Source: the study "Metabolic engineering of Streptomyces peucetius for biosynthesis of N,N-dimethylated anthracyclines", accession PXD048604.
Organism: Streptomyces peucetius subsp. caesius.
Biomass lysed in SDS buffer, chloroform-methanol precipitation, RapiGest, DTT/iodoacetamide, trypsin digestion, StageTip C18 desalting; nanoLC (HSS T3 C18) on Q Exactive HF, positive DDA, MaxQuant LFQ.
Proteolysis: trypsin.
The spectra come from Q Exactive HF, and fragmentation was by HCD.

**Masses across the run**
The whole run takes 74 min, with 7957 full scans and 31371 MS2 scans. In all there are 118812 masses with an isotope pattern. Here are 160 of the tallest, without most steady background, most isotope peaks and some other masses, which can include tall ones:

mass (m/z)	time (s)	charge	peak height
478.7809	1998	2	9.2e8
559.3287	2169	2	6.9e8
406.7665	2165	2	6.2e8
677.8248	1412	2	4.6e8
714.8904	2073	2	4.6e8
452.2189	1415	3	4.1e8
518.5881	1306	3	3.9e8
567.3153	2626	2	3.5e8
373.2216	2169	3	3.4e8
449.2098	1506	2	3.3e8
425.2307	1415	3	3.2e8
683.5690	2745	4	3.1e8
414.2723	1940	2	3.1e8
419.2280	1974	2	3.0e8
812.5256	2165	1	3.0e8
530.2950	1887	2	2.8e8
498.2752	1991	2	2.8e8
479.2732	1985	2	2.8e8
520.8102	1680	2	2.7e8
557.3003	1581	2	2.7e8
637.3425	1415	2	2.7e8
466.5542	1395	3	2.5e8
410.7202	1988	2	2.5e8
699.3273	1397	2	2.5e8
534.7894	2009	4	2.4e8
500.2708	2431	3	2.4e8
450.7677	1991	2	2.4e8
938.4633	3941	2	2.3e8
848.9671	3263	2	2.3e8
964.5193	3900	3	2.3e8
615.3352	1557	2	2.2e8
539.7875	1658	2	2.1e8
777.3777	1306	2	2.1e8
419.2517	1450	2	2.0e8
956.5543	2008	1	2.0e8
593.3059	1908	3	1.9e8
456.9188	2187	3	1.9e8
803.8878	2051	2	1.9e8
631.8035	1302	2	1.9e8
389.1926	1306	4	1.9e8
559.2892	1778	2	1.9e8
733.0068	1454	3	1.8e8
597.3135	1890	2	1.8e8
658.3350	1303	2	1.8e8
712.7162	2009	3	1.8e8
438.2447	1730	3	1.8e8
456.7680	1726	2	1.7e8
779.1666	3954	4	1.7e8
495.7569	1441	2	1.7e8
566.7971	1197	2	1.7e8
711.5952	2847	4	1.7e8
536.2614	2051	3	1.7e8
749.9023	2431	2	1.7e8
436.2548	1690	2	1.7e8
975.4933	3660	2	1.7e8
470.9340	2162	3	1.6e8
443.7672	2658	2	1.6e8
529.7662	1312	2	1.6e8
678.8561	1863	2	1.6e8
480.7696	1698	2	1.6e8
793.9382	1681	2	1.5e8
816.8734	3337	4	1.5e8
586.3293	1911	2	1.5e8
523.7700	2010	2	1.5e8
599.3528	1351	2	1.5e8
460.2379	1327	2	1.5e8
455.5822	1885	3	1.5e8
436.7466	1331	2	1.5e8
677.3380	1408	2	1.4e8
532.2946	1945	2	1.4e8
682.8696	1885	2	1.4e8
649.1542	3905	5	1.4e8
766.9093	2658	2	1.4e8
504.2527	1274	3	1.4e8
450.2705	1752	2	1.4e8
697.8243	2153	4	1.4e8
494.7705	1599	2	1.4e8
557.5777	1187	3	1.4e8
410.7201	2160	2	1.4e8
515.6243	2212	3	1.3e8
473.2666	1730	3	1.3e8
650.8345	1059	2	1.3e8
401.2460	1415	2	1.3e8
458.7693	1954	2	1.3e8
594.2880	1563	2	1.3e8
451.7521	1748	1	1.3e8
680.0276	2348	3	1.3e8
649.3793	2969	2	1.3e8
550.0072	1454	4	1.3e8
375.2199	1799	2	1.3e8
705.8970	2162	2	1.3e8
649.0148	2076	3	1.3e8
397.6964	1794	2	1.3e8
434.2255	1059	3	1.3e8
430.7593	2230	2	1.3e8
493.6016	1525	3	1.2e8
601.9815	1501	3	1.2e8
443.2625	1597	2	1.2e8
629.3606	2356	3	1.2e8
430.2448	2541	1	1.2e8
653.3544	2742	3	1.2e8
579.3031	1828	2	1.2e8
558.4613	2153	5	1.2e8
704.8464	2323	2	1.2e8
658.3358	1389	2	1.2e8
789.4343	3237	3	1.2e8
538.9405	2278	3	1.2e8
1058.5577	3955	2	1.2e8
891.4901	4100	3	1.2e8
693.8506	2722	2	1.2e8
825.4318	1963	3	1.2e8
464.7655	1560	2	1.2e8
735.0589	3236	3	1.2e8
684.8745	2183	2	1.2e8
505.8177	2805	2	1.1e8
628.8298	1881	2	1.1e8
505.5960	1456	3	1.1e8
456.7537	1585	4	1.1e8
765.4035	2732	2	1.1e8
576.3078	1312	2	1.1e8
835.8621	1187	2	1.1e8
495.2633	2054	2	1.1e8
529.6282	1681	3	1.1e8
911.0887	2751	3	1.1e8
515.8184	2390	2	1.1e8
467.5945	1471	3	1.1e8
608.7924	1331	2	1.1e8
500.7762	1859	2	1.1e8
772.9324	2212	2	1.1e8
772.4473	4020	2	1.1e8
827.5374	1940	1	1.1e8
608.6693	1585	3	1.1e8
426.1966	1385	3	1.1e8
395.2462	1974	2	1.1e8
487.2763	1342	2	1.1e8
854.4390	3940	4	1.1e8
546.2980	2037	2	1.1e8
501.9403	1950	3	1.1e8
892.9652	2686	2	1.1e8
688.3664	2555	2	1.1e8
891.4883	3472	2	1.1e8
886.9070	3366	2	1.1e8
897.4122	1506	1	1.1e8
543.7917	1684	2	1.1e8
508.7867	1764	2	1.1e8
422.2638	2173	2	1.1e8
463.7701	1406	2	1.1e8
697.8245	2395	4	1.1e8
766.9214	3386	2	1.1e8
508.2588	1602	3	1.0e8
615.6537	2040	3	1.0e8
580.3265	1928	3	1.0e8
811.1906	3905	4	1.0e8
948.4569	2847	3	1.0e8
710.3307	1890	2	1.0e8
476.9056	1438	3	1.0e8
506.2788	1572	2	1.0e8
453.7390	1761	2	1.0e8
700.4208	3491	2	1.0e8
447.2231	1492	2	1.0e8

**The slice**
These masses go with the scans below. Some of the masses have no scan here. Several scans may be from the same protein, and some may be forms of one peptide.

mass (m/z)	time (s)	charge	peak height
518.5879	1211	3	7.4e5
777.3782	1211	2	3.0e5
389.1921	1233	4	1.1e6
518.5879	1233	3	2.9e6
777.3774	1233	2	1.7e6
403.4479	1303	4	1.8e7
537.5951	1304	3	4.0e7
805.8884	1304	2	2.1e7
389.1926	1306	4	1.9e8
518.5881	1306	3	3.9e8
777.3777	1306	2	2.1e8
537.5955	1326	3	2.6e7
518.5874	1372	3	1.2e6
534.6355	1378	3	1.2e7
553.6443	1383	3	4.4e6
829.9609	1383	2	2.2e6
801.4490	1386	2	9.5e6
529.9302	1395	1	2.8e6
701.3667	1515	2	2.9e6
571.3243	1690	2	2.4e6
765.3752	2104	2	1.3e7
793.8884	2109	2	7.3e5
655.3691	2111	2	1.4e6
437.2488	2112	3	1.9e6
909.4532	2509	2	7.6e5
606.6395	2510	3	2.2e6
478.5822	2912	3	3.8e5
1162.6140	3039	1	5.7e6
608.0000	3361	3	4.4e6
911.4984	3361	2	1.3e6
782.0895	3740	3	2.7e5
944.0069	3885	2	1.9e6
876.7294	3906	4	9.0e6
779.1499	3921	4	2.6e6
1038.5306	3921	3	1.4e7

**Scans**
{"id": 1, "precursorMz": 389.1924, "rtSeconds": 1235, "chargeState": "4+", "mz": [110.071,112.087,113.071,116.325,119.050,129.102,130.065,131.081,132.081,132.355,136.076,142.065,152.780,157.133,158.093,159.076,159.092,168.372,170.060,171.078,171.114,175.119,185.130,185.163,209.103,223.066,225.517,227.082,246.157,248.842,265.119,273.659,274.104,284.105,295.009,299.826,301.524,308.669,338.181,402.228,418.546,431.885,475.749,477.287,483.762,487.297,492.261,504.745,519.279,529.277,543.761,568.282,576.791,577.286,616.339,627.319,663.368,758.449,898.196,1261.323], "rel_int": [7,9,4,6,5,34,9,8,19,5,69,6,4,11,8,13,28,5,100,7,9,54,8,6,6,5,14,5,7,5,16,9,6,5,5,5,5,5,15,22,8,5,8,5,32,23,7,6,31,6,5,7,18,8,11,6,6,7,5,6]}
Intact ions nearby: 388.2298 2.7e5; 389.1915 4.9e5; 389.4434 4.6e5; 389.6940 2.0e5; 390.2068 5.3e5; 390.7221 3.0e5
Best hit: WGGTDAYKESQRR - 99%
Fragment matches: 112.087 immonium R-NH3, 131.081 internal GT-CO, 136.076 immonium Y, 158.093 y1-NH3+, 159.076 internal GT, 159.092 immonium W, 175.119 y1+, 273.659 y4++, 274.104 internal GTD, 338.181 y5++, 402.228 y6++, 418.546 y10+++, 483.762 y7++, 519.279 y8++, 568.282 y9-NH3++, 576.791 y9++, 627.319 y10++

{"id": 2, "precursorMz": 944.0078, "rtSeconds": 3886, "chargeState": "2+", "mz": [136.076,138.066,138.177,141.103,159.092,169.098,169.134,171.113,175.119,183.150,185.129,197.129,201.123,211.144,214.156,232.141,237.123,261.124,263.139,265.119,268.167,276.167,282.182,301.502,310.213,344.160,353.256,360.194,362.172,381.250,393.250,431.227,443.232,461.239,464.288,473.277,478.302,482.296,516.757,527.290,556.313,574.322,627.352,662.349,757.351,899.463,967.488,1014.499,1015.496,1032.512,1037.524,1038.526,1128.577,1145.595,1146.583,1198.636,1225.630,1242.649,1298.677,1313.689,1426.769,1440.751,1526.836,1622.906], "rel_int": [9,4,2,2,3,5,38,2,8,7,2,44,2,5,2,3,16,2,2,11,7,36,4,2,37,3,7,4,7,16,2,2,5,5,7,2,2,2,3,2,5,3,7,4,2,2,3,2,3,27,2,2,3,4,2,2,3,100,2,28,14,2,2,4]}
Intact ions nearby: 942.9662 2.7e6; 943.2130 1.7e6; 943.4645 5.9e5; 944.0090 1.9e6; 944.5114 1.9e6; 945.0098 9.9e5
Best hit: TYPVLAPLPSWGLTDTR - 99%
Fragment matches: 136.076 immonium Y, 141.103 internal AP-CO, 159.092 immonium W, 169.098 internal AP, 169.134 internal PV-CO, 171.113 internal GL, 175.119 y1+, 183.150 internal PL-CO, 185.129 internal LA, 197.129 internal PV, 211.144 internal PL, 237.123 a2+, 261.124 internal YP, 265.119 b2+, 276.167 y2+, 282.182 internal LAP, 310.213 internal PVL, 344.160 b3-H2O+, 360.194 internal YPV, 362.172 b3+, 381.250 internal PVLA, 443.232 b4-H2O+, 461.239 b4+, 473.277 internal YPVL, 478.302 internal PVLAP, 516.757 y9++, 556.313 b5-H2O+, 574.322 b5+, 627.352 b6-H2O+, 662.349 y6+, 1014.499 y9-H2O+, 1032.512 y9+, 1128.577 y10-NH3+, 1145.595 y10+, 1225.630 y11-NH3+, 1242.649 y11+, 1313.689 y12+, 1426.769 y13+, 1622.906 y15+

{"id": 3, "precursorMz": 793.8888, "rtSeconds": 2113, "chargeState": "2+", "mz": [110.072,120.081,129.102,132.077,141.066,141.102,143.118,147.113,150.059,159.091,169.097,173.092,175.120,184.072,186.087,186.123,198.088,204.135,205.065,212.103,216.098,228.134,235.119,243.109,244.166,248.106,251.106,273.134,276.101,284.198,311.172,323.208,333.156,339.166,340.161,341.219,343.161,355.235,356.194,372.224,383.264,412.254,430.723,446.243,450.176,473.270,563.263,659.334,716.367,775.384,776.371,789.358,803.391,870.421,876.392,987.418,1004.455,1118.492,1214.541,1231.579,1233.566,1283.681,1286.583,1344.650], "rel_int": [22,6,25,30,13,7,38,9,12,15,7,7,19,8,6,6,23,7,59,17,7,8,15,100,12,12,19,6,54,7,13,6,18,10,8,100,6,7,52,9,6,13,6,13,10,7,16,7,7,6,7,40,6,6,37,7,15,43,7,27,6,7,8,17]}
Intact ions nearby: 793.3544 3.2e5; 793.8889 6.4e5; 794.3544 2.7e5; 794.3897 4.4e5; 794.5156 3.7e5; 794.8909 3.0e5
Best hit: (cam)-GQLLNQSPELRDC(cam) - 65%
Protein: SCO5389 family protein (OGH68_25140, A0ABY6IER8), if the peptide is right
Fragment matches: 243.109 b2+, 339.166 b3-NH3+, 341.219 internal LLN, 355.235 internal QLL, 356.194 b3+, 450.176 y3+, 563.263 y4+, 789.358 y6+, 876.392 y7+, 987.418 y8-NH3+, 1004.455 y8+, 1118.492 y9+, 1214.541 y10-NH3+, 1231.579 y10+, 1344.650 y11+

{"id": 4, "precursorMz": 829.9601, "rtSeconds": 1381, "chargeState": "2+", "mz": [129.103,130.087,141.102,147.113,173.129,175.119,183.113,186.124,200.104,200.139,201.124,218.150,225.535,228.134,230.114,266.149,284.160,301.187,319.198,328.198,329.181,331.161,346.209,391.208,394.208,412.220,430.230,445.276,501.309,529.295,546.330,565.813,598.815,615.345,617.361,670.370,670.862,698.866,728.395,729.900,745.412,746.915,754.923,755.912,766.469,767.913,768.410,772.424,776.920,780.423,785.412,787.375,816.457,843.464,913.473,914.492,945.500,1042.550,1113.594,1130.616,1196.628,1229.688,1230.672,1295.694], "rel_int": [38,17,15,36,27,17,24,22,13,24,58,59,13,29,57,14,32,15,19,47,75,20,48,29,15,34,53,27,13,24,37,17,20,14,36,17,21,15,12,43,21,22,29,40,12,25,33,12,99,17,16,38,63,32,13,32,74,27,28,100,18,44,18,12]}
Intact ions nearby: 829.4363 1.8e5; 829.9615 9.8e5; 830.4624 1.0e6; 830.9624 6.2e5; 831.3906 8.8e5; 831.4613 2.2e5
Best hit: VTTQVK(cam)EAQATVQAK - 90%
Fragment matches: 129.103 y1-H2O+, 130.087 y1-NH3+, 147.113 y1+, 173.129 a2+, 183.113 b2-H2O+, 200.104 internal AQ, 200.139 y2-H2O+, 201.124 b2+, 218.150 y2+, 228.134 internal QV, 230.114 internal TQ, 284.160 b3-H2O+, 328.198 y3-H2O+, 329.181 y3-NH3+, 331.161 internal TTQ, 346.209 y3+, 412.220 b4-H2O+, 430.230 b4+, 445.276 y4+, 529.295 b5+, 546.330 y5+, 565.813 y10++, 598.815 b11-H2O++, 615.345 y11++, 617.361 y6+, 670.370 y12-H2O++, 670.862 y12-NH3++, 728.395 y7-NH3+, 729.900 y13++, 780.423 y14++, 816.457 y8+, 843.464 b7+, 914.492 b8+, 945.500 y9+, 1042.550 b9+, 1113.594 b10+, 1130.616 y10+, 1196.628 b11-H2O+, 1229.688 y11+, 1295.694 b12-H2O+

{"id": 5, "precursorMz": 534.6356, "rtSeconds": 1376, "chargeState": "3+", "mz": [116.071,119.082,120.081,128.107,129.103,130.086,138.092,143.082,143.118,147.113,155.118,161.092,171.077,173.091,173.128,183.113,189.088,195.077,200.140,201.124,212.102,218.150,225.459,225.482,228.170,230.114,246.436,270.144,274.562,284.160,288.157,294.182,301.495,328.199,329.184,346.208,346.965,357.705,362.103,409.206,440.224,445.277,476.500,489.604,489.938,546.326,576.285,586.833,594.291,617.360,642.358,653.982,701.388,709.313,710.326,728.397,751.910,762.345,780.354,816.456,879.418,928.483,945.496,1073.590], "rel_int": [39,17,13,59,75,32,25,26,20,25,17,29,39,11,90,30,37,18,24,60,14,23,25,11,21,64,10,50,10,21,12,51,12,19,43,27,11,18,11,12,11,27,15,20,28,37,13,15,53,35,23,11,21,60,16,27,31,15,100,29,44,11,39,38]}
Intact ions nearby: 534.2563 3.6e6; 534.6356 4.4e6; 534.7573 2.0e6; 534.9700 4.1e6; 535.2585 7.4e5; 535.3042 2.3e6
Against scan 4, this peptide measures about 57.02 Da lighter. Shared peaks include scan 4's y1+, y2+, y3+, y4+, y5+, y6+, y8+ and y9+. Shifted by that mass, divided by the ion's charge: that scan's y10+ to 1073.590, y11++ to 586.833, y13++ to 701.388, y14++ to 751.910.
Best hit: VTTQVKEAQATVQAK - 99%
Fragment matches: 129.103 y1-H2O+, 130.086 y1-NH3+, 147.113 y1+, 173.128 a2+, 183.113 b2-H2O+, 200.140 y2-H2O+, 201.124 b2+, 218.150 y2+, 284.160 b3-H2O+, 328.199 y3-H2O+, 329.184 y3-NH3+, 346.208 y3+, 445.277 y4+, 546.326 y5+, 586.833 y11++, 617.360 y6+, 642.358 y12-NH3++, 701.388 y13++, 728.397 b14++, 751.910 y14++, 816.456 y8+, 928.483 y9-NH3+, 945.496 y9+, 1073.590 y10+

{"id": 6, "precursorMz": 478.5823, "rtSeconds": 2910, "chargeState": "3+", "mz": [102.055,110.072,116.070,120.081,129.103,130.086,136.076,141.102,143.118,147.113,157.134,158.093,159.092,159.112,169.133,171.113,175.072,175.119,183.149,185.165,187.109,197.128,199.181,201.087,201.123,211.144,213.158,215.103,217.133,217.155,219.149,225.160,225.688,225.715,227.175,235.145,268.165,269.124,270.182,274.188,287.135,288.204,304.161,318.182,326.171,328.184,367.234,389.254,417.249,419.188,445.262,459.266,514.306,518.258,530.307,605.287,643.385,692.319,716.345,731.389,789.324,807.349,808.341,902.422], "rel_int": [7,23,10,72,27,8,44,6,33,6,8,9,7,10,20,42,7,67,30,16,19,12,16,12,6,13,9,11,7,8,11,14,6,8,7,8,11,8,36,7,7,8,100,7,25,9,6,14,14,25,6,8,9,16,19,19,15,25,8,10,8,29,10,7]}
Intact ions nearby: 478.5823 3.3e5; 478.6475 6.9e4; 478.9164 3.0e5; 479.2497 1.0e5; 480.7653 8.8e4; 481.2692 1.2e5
Best hit: VAVFPLDSSVDER - 99%
Protein: SCO5389 family protein (OGH68_25140, A0ABY6IER8)
Fragment matches: 102.055 immonium E, 120.081 immonium F, 143.118 a2+, 158.093 y1-NH3+, 159.112 internal SV-CO, 171.113 b2+, 175.072 internal SS, 175.119 y1+, 183.149 internal PL-CO, 187.109 internal SV, 211.144 internal PL, 215.103 internal VD, 270.182 b3+, 287.135 y2-NH3+, 304.161 y2+, 318.182 internal AVF, 326.171 internal PLD, 389.254 a4+, 417.249 b4+, 419.188 y3+, 514.306 b5+, 518.258 y4+, 605.287 y5+, 692.319 y6+, 807.349 y7+, 902.422 y8-H2O+

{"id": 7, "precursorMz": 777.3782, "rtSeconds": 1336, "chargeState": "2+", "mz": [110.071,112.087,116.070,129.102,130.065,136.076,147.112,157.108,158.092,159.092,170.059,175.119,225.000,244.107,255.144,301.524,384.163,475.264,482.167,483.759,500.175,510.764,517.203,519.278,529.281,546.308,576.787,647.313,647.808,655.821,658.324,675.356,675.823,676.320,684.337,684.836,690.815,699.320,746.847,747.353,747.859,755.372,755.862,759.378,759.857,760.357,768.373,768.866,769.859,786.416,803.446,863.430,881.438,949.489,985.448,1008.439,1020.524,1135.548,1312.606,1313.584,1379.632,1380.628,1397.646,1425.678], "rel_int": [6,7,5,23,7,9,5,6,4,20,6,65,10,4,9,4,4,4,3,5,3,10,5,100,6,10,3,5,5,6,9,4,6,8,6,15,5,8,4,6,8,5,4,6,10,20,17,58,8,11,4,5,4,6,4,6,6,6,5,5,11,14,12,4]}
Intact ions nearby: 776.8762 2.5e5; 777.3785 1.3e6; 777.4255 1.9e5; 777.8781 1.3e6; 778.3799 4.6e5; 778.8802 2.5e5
The same neutral mass as scan 1, in a different charge state, but 2 min later. The peaks in common include that scan's y1+, y7++, y8++ and y9++.
Best hit: WGGTDAYKESQRR - 99%
Fragment matches: 112.087 immonium R-NH3, 136.076 immonium Y, 157.108 y1-H2O+, 158.092 y1-NH3+, 159.092 immonium W, 175.119 y1+, 244.107 b2+, 384.163 b4-H2O+, 483.759 y7++, 510.764 y8-NH3++, 517.203 b5+, 519.278 y8++, 529.281 y4-NH3+, 546.308 y4+, 576.787 y9++, 647.313 y11-NH3++, 647.808 y11-NH3++ M+1, 655.821 y11++, 658.324 y5-NH3+, 675.356 y5+, 675.823 y12-NH3++, 676.320 y12-NH3++ M+1, 684.337 y12++, 768.373 precursor-H2O++, 768.866 precursor-NH3++, 786.416 y6-NH3+, 803.446 y6+, 949.489 y7-NH3+, 1008.439 b9+, 1020.524 y8-NH3+, 1135.548 y9-NH3+, 1379.632 b12+, 1380.628 b12+ M+1

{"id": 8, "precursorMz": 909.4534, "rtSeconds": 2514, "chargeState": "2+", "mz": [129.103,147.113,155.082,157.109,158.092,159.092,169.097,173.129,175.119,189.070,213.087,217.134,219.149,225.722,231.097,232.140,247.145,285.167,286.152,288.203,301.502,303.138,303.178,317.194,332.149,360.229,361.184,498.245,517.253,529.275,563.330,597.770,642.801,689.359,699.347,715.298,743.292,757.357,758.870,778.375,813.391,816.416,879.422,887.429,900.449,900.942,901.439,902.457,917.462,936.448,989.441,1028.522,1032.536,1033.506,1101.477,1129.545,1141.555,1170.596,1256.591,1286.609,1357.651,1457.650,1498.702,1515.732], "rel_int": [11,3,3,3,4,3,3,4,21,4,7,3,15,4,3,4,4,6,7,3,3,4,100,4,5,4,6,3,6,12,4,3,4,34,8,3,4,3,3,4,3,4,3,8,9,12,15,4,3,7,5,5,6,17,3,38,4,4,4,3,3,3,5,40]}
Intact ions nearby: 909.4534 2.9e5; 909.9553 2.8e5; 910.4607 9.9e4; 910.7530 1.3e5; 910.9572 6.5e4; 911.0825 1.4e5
Best hit: MGLPFNRTPN(deam)GTIDQR - 90%
Fragment matches: 157.109 y1-H2O+, 158.092 y1-NH3+, 175.119 y1+, 189.070 b2+, 213.087 internal PN(deam), 285.167 y2-H2O+, 286.152 y2-NH3+, 303.178 y2+, 689.359 y6+, 758.870 y13++, 813.391 b15-H2O++, 816.416 b7+, 900.449 precursor-H2O++, 900.942 precursor-NH3++, 901.439 y8+, 917.462 b8+, 1129.545 b10+, 1141.555 y10-NH3+, 1498.702 b14-NH3+, 1515.732 b14+

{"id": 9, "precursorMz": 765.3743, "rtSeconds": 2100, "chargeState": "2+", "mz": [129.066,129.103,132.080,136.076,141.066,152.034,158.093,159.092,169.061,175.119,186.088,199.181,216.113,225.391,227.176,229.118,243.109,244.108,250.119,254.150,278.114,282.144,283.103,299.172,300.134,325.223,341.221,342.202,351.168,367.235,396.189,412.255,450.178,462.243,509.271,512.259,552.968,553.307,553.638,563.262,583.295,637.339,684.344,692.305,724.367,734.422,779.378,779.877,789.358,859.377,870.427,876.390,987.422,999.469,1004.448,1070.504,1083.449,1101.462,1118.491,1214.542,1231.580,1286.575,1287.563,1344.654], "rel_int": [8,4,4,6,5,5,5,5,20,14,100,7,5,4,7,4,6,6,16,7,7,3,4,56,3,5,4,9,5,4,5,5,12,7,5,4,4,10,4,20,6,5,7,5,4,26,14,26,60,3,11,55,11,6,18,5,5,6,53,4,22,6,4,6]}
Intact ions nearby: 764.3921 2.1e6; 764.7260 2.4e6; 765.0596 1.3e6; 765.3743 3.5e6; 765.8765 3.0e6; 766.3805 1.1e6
Best hit: GQLLNQSPELRDC(cam) - 99%
Protein: SCO5389 family protein (OGH68_25140, A0ABY6IER8)
Fragment matches: 158.093 a2+, 169.061 b2-NH3+, 186.088 b2+, 199.181 internal LL-CO, 227.176 internal LL, 243.109 internal NQ, 282.144 b3-NH3+, 299.172 b3+, 341.221 internal LLN, 412.255 b4+, 450.178 y3+, 509.271 b5-NH3+, 563.262 y4+, 692.305 y5+, 724.367 b7-NH3+, 789.358 y6+, 876.390 y7+, 987.422 y8-NH3+, 1004.448 y8+, 1101.462 y9-NH3+, 1118.491 y9+, 1214.542 y10-NH3+, 1231.580 y10+, 1344.654 y11+
Likely co-fragmented peptide: GWSEAEWTAAHER, charge 2, m/z 765.34; its peaks: 175.119 y1+, 244.108 b2+, 512.259 y4+, 583.295 y5+, 684.344 y6+, 870.427 y7+, 999.469 y8+, 1070.504 y9+, 1286.575 y11+

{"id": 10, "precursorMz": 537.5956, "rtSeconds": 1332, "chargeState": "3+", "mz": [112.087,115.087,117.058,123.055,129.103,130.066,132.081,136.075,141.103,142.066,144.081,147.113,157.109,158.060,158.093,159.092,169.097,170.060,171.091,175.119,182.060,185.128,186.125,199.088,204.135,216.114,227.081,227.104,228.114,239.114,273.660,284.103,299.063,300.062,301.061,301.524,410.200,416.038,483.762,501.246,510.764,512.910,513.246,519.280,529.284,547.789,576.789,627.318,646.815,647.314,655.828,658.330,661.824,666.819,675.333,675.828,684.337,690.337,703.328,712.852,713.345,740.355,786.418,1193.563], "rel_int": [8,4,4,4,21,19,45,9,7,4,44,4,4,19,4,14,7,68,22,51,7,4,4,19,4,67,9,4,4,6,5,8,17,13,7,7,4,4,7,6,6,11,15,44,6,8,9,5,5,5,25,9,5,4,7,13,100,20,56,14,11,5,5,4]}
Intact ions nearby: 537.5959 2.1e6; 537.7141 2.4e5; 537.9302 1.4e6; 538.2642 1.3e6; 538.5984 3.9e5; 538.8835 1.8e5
Relative to scan 7, this peptide measures about 57.02 Da heavier. The peaks in common include scan 7's y1+, y7++, y8++, y9++, y11++ and y12++.
Best hit: (cam)-WGGTDAYKESQRR - 65%; WGGTD(cam)AYKESQRR - 5%
Fragment matches (top candidate): 112.087 immonium R-NH3, 136.075 immonium Y, 157.109 y1-H2O+, 158.093 y1-NH3+, 159.092 immonium W, 175.119 y1+, 216.114 a1+, 273.660 y4++, 483.762 y7++, 501.246 internal ESQR, 510.764 y8-NH3++, 519.280 y8++, 529.284 y4-NH3+, 576.789 y9++, 627.318 y10++, 647.314 y11-NH3++, 655.828 y11++, 658.330 y5-NH3+, 675.333 y12-H2O++, 675.828 y12-NH3++, 684.337 y12++, 786.418 y6-NH3+

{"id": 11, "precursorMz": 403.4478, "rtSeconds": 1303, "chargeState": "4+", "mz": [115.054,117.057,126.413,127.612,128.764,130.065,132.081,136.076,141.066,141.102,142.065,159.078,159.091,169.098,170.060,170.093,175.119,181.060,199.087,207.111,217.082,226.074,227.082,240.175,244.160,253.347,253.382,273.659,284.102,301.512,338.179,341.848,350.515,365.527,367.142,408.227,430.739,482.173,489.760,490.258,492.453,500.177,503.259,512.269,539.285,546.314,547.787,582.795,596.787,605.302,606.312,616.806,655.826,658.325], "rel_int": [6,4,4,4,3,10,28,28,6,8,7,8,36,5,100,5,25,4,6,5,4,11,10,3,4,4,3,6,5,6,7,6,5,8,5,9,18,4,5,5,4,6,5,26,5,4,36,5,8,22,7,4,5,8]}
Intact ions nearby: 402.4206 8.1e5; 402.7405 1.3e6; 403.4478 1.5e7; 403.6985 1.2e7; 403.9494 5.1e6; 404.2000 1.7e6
Compared with scan 7, the neutral mass is about 57.02 Da heavier. The peaks in common include that scan's y1+ and y4+. Moved by the same mass, divided by the ion's charge: that scan's y7++ to 512.269, y8++ to 547.787, y9++ to 605.302.
Best hit: WGGTDAYK(cam)ESQRR - 75%
Fragment matches: 136.076 immonium Y, 141.066 internal GT-H2O, 159.078 internal GT, 159.091 immonium W, 175.119 y1+, 217.082 internal TD, 273.659 y4++, 338.179 y5++, 341.848 y7+++, 365.527 y8+++, 430.739 y6++, 503.259 y7-H2O++, 512.269 y7++, 546.314 y4+, 547.787 y8++, 596.787 y9-NH3++, 605.302 y9++, 655.826 y10++, 658.325 y5-NH3+

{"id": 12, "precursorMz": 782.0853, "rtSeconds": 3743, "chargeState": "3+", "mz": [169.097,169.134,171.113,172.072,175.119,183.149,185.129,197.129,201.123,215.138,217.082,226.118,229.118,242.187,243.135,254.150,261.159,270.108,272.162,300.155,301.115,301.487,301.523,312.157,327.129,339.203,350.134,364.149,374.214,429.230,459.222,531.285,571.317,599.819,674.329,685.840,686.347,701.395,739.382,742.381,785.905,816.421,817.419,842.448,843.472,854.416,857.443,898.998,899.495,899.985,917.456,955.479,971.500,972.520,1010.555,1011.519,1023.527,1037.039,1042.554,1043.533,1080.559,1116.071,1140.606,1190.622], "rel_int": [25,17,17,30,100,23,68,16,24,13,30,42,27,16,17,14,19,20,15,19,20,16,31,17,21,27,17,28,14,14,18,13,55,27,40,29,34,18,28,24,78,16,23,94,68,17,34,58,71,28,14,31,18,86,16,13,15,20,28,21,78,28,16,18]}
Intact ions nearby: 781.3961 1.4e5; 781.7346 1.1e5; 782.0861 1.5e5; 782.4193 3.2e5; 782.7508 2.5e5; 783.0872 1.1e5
Best hit: LASEFLLSIGDRSPALPLC(cam)ER - 99%
Fragment matches: 169.097 internal PA, 171.113 internal IG, 175.119 y1+, 185.129 b2+, 201.123 internal LS, 217.082 internal SE, 254.150 b3-H2O+, 261.159 internal FL, 272.162 b3+, 364.149 internal SEF, 599.819 y10++, 674.329 y5+, 685.840 y12++, 686.347 y12++ M+1, 742.381 y13++, 785.905 y14++, 842.448 y15++, 843.472 b8-H2O+, 898.998 y16++, 899.495 y16++ M+1, 972.520 y17++, 1037.039 y18++, 1042.554 y9+, 1080.559 y19++, 1116.071 y20++

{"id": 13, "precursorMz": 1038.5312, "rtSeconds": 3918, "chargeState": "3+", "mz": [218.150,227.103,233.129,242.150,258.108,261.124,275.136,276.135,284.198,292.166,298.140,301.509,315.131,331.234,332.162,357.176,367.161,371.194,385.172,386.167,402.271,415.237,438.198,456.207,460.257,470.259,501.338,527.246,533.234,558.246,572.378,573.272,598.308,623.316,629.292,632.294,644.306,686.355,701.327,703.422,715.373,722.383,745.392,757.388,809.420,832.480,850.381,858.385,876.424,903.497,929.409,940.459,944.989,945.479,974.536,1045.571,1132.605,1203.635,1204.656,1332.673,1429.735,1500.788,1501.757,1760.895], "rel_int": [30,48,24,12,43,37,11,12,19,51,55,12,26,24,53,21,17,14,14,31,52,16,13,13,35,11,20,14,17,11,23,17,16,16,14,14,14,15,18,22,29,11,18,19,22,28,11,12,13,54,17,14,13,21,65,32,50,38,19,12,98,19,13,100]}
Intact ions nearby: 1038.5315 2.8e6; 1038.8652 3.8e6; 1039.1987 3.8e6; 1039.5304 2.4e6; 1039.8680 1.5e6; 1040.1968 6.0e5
Best hit: IVAGEQFMSVYKPYAPEASAAAEMAVALAK - 99%
Fragment matches: 218.150 y2+, 227.103 internal PE, 233.129 internal PY-CO, 242.150 internal AVA, 258.108 internal EQ, 261.124 internal PY, 276.135 internal QF, 284.198 b3+, 292.166 internal YK, 298.140 internal APE, 315.131 internal GEQ, 331.234 y3+, 332.162 internal PYA, 357.176 internal VAGE, 385.172 internal PEAS, 386.167 internal AGEQ, 402.271 y4+, 456.207 internal PEASA, 460.257 internal KPYA, 470.259 b5+, 501.338 y5+, 527.246 internal PEASAA, 572.378 y6+, 629.292 internal PYAPEA, 703.422 y7+, 715.373 y15++, 745.392 b7+, 876.424 b8+, 903.497 y9+, 944.989 y19++, 974.536 y10+, 1045.571 y11+, 1132.605 y12+, 1203.635 y13+, 1332.673 y14+, 1429.735 y15+, 1500.788 y16+, 1760.895 y18+

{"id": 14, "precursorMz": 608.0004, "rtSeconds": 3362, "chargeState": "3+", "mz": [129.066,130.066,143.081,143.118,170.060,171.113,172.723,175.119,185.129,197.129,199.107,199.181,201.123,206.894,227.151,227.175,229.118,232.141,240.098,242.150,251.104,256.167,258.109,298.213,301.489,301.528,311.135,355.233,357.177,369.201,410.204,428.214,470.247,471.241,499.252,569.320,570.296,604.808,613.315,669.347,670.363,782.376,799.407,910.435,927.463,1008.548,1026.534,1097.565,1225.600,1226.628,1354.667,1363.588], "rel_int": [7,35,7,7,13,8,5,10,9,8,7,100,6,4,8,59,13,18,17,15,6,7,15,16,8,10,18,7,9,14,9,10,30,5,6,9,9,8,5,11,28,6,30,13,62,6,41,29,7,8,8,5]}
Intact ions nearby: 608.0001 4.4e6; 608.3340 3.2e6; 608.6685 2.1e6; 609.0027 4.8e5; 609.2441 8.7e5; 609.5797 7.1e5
Best hit: LLAAVEQAVQETVTHGR - 99%
Fragment matches: 143.081 internal AA, 143.118 internal AV-CO, 171.113 internal AV, 175.119 y1+, 185.129 internal LA, 199.181 a2+, 201.123 internal TV, 227.175 b2+, 229.118 internal VE, 232.141 y2+, 240.098 internal EQ-H2O, 242.150 internal AAV, 256.167 internal LAA, 258.109 internal EQ, 298.213 b3+, 355.233 internal LAAV, 357.177 internal VEQ, 369.201 y3+, 428.214 internal AVEQ, 470.247 y4+, 569.320 y5+, 604.808 y11-NH3++, 613.315 y11++, 670.363 y6+, 782.376 y7-NH3+, 799.407 y7+, 910.435 y8-NH3+, 927.463 y8+, 1026.534 y9+, 1097.565 y10+, 1354.667 y12+

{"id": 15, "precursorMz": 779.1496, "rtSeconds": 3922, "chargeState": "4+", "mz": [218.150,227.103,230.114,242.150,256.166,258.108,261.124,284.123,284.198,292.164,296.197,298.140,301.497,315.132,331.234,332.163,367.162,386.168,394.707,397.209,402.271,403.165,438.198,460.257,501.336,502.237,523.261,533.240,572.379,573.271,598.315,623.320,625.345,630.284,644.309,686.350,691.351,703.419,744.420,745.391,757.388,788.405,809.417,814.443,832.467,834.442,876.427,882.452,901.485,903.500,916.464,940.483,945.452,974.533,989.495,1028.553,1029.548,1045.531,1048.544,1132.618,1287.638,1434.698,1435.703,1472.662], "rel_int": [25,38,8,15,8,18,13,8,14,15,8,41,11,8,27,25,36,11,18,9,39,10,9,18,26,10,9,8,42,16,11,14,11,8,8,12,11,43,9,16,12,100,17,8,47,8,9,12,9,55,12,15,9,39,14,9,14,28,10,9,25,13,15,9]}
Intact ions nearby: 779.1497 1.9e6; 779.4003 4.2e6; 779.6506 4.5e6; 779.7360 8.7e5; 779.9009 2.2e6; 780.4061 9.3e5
The same neutral mass as scan 13, at another charge and at about the same time. Recurring here: scan 13's y3+, y4+, y5+, y6+, y7+, y9+, y10+ and y12+.
Best hit: IVAGEQFMSVYKPYAPEASAAAEMAVALAK - 90%
Fragment matches: 218.150 y2+, 230.114 internal ASA, 242.150 internal AVA, 256.166 internal ALA, 258.108 internal AGE, 284.198 b3+, 298.140 internal APE, 315.132 internal GEQ, 331.234 y3+, 332.163 internal PYA, 386.168 internal AGEQ, 402.271 y4+, 403.165 internal AAEM, 460.257 internal KPYA, 501.336 y5+, 572.379 y6+, 598.315 b6+, 703.419 y7+, 745.391 b7+, 814.443 y8-H2O+, 832.467 y8+, 876.427 b8+, 882.452 b16-H2O++, 903.500 y9+, 945.452 b9-H2O+, 974.533 y10+, 1028.553 y11-NH3+, 1132.618 y12+

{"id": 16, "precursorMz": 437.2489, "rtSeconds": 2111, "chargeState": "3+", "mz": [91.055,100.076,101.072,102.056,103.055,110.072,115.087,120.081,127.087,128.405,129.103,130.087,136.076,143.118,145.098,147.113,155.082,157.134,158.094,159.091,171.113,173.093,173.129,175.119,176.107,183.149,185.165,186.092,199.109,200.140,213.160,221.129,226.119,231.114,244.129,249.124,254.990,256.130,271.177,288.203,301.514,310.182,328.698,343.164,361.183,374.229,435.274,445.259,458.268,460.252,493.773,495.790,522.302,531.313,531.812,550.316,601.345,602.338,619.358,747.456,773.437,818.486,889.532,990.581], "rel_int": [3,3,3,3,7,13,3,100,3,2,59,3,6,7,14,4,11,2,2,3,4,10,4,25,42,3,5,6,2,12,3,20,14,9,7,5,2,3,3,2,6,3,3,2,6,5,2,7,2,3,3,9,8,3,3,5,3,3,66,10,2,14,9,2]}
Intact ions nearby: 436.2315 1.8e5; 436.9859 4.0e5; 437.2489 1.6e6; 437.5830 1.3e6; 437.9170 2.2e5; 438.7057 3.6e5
Best hit: FTATAAKPSFIR - 99%
Fragment matches: 120.081 immonium F, 145.098 internal TA-CO, 155.082 internal TA-H2O, 158.094 y1-NH3+, 173.093 internal TA, 175.119 y1+, 200.140 internal AK, 221.129 a2+, 226.119 internal ATA-H2O, 231.114 b2-H2O+, 244.129 internal ATA, 249.124 b2+, 271.177 y2-NH3+, 288.203 y2+, 310.182 y5++, 374.229 y6++, 435.274 y3+, 445.259 y8++, 495.790 y9++, 522.302 y4+, 531.313 y10++, 531.812 y10++ M+1, 601.345 y5-H2O+, 602.338 y5-NH3+, 619.358 y5+, 747.456 y6+, 818.486 y7+, 889.532 y8+, 990.581 y9+

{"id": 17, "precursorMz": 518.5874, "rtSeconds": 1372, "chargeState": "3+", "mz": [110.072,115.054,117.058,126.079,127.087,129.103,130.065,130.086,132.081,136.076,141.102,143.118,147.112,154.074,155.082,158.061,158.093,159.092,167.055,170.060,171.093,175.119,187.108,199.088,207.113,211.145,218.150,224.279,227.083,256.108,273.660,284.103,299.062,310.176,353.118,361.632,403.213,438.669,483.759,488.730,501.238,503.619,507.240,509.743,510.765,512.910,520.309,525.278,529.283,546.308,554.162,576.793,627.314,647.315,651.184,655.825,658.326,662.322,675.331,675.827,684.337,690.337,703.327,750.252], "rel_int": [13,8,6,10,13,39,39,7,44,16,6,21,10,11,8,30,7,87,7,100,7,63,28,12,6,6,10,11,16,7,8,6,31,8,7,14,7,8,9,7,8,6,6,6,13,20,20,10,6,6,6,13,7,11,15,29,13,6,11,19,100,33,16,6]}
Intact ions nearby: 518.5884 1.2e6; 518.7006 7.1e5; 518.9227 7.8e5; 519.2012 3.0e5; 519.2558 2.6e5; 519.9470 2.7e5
Same neutral mass as scan 1, in a different charge state, but 2 min later. The peaks in common include scan 1's y1+, y4++, y7++, y9++ and y10++.
Best hit: WGGTDAYKESQRR - 99%
Fragment matches: 136.076 immonium Y, 158.093 y1-NH3+, 159.092 immonium W, 175.119 y1+, 273.660 y4++, 483.759 y7++, 501.238 internal ESQR, 510.765 y8-NH3++, 512.910 precursor-NH3+++, 529.283 y4-NH3+, 546.308 y4+, 576.793 y9++, 627.314 y10++, 647.315 y11-NH3++, 655.825 y11++, 658.326 y5-NH3+, 675.331 y12-H2O++, 675.827 y12-NH3++, 684.337 y12++

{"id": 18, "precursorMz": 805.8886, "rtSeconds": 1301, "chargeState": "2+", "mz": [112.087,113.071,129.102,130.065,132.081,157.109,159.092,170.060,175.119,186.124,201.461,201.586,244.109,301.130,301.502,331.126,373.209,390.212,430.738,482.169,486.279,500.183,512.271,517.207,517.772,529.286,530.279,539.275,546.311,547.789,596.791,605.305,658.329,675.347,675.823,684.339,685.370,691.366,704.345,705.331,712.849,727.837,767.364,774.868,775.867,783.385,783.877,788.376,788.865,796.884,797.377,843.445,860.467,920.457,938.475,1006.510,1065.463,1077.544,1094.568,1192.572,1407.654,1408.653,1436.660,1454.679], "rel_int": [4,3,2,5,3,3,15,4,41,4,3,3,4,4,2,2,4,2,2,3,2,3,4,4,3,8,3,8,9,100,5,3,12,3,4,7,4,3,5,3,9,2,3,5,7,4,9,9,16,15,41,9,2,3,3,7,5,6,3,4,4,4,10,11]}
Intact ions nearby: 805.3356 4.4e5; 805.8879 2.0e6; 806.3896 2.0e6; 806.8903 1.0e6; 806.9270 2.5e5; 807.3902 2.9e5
Against scan 7, the neutral mass is about 57.02 Da heavier. Shared peaks include that scan's b2+, b5+, y1+, y4+ and y5+. Shifted by that mass, divided by the ion's charge: that scan's b9+ to 1065.463, b12+ to 1436.660, y6+ to 860.467, y7++ to 512.271, y8++ to 547.789.
Best hit: WGGTDAYK(cam)ESQRR - 90%
Fragment matches: 112.087 immonium R-NH3, 157.109 y1-H2O+, 159.092 immonium W, 175.119 y1+, 244.109 b2+, 301.130 b3+, 331.126 internal GGTD, 430.738 y6++, 512.271 y7++, 517.207 b5+, 529.286 y4-NH3+, 539.275 y8-NH3++, 546.311 y4+, 547.789 y8++, 596.791 y9-NH3++, 605.305 y9++, 658.329 y5-NH3+, 675.347 y5+, 675.823 y11-NH3++, 684.339 y11++, 712.849 y12++, 796.884 precursor-H2O++, 797.377 precursor-NH3++, 843.445 y6-NH3+, 860.467 y6+, 1006.510 y7-NH3+, 1065.463 b9+, 1077.544 y8-NH3+, 1094.568 y8+, 1192.572 y9-NH3+, 1407.654 y12-NH3+, 1408.653 a12+, 1436.660 b12+

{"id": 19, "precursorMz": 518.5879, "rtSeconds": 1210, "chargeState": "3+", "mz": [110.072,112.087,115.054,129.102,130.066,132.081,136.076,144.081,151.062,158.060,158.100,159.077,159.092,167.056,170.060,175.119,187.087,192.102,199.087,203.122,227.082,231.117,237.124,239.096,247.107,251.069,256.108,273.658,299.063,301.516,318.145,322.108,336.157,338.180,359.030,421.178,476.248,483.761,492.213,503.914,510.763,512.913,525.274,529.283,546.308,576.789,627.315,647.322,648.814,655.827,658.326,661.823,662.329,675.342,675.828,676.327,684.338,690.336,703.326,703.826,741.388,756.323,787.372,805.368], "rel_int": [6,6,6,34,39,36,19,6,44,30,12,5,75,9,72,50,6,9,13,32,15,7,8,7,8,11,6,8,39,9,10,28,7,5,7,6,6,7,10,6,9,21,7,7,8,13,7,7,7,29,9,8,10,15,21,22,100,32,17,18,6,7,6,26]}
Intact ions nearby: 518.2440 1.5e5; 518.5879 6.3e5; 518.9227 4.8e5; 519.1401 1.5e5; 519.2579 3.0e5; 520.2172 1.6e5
The same neutral mass as scan 7, in a different charge state, but 2 min earlier. Recurring here: that scan's y1+, y4+, y7++, y9++, y11++ and y12++.
Best hit: WGGTDAYKESQRR - 99%
Fragment matches: 112.087 immonium R-NH3, 136.076 immonium Y, 159.092 immonium W, 175.119 y1+, 273.658 y4++, 338.180 y5++, 483.761 y7++, 510.763 y8-NH3++, 512.913 precursor-NH3+++, 529.283 y4-NH3+, 546.308 y4+, 576.789 y9++, 627.315 y10++, 647.322 y11-NH3++, 655.827 y11++, 658.326 y5-NH3+, 675.828 y12-NH3++, 676.327 y12-NH3++ M+1, 684.338 y12++

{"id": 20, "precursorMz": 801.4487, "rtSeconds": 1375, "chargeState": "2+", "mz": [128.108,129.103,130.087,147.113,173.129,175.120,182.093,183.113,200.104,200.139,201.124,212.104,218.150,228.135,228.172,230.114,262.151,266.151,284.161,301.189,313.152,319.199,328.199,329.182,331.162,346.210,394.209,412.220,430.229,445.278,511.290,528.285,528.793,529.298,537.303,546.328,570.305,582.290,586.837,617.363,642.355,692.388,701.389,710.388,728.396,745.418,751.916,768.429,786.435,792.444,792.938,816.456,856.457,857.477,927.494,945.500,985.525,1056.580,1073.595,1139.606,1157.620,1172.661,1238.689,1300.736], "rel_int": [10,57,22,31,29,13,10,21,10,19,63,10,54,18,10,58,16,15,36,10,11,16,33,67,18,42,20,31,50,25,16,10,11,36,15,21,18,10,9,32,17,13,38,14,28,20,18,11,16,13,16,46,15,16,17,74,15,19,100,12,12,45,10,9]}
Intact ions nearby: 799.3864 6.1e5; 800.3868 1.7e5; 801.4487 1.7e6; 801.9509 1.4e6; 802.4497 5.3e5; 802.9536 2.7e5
Same neutral mass as scan 5, at another charge and at about the same time. The peaks in common include that scan's y5+, y6+, y8+, y9+, y10+, y11++, y13++ and y14++.
Best hit: VTTQVKEAQATVQAK - 99%
Fragment matches: 129.103 y1-H2O+, 130.087 y1-NH3+, 147.113 y1+, 173.129 a2+, 183.113 b2-H2O+, 200.104 internal AQ, 200.139 y2-H2O+, 201.124 b2+, 212.104 internal TQ-H2O, 218.150 y2+, 228.135 internal QV, 228.172 internal VK, 230.114 internal TQ, 284.161 b3-H2O+, 313.152 internal TTQ-H2O, 328.199 y3-H2O+, 329.182 y3-NH3+, 331.162 internal TTQ, 346.210 y3+, 412.220 b4-H2O+, 430.229 b4+, 445.278 y4+, 511.290 b5-H2O+, 528.793 b10++, 529.298 b5+, 537.303 y10++, 546.328 y5+, 570.305 b11-H2O++, 586.837 y11++, 617.363 y6+, 642.355 y12-NH3++, 692.388 y13-H2O++, 701.389 y13++, 728.396 b14++, 745.418 y7+, 751.916 y14++, 768.429 b7-H2O+, 786.435 b7+, 792.444 precursor-H2O++, 792.938 precursor-NH3++, 816.456 y8+, 857.477 b8+, 927.494 y9-H2O+, 945.500 y9+, 985.525 b9+, 1056.580 b10+, 1073.595 y10+, 1139.606 b11-H2O+, 1157.620 b11+, 1172.661 y11+, 1238.689 b12-H2O+, 1300.736 y12+

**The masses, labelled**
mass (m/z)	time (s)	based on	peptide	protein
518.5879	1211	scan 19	WGGTDAYKESQRR	-
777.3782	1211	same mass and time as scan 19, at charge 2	WGGTDAYKESQRR	-
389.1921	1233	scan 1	WGGTDAYKESQRR	-
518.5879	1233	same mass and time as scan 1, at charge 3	WGGTDAYKESQRR	-
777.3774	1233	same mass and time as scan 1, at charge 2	WGGTDAYKESQRR	-
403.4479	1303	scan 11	WGGTDAYK(cam)ESQRR (uncertain)	-
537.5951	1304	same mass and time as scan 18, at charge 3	WGGTDAYK(cam)ESQRR	-
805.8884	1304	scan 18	WGGTDAYK(cam)ESQRR	-
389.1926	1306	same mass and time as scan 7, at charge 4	WGGTDAYKESQRR	-
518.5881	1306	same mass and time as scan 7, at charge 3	WGGTDAYKESQRR	-
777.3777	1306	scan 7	WGGTDAYKESQRR	-
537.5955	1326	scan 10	(cam)-WGGTDAYKESQRR (uncertain)	-
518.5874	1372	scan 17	WGGTDAYKESQRR	-
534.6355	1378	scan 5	VTTQVKEAQATVQAK	-
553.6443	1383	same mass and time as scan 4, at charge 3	VTTQVK(cam)EAQATVQAK	-
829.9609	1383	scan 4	VTTQVK(cam)EAQATVQAK	-
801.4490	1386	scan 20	VTTQVKEAQATVQAK	-
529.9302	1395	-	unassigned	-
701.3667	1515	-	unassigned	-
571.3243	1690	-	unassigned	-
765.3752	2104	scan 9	GQLLNQSPELRDC(cam)	SCO5389 family protein (A0ABY6IER8)
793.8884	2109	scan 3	(cam)-GQLLNQSPELRDC(cam) (uncertain)	SCO5389 family protein (A0ABY6IER8), if the peptide is right
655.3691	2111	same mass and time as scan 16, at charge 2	FTATAAKPSFIR	-
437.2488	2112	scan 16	FTATAAKPSFIR	-
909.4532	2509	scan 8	MGLPFNRTPN(deam)GTIDQR	-
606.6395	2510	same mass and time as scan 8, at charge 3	MGLPFNRTPN(deam)GTIDQR	-
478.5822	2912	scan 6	VAVFPLDSSVDER	SCO5389 family protein (A0ABY6IER8)
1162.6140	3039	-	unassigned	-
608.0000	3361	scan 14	LLAAVEQAVQETVTHGR	-
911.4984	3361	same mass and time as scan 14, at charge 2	LLAAVEQAVQETVTHGR	-
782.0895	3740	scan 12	LASEFLLSIGDRSPALPLC(cam)ER	-
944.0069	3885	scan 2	TYPVLAPLPSWGLTDTR	-
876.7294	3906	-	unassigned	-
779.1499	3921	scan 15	IVAGEQFMSVYKPYAPEASAAAEMAVALAK	-
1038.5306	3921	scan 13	IVAGEQFMSVYKPYAPEASAAAEMAVALAK	-

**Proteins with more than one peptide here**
- Scans 6 and 9: 2 peptides of SCO5389 family protein (OGH68_25140, A0ABY6IER8). These scans cover residues 97-109 and 118-130 of its 130 residues. Scan 3 may belong here too.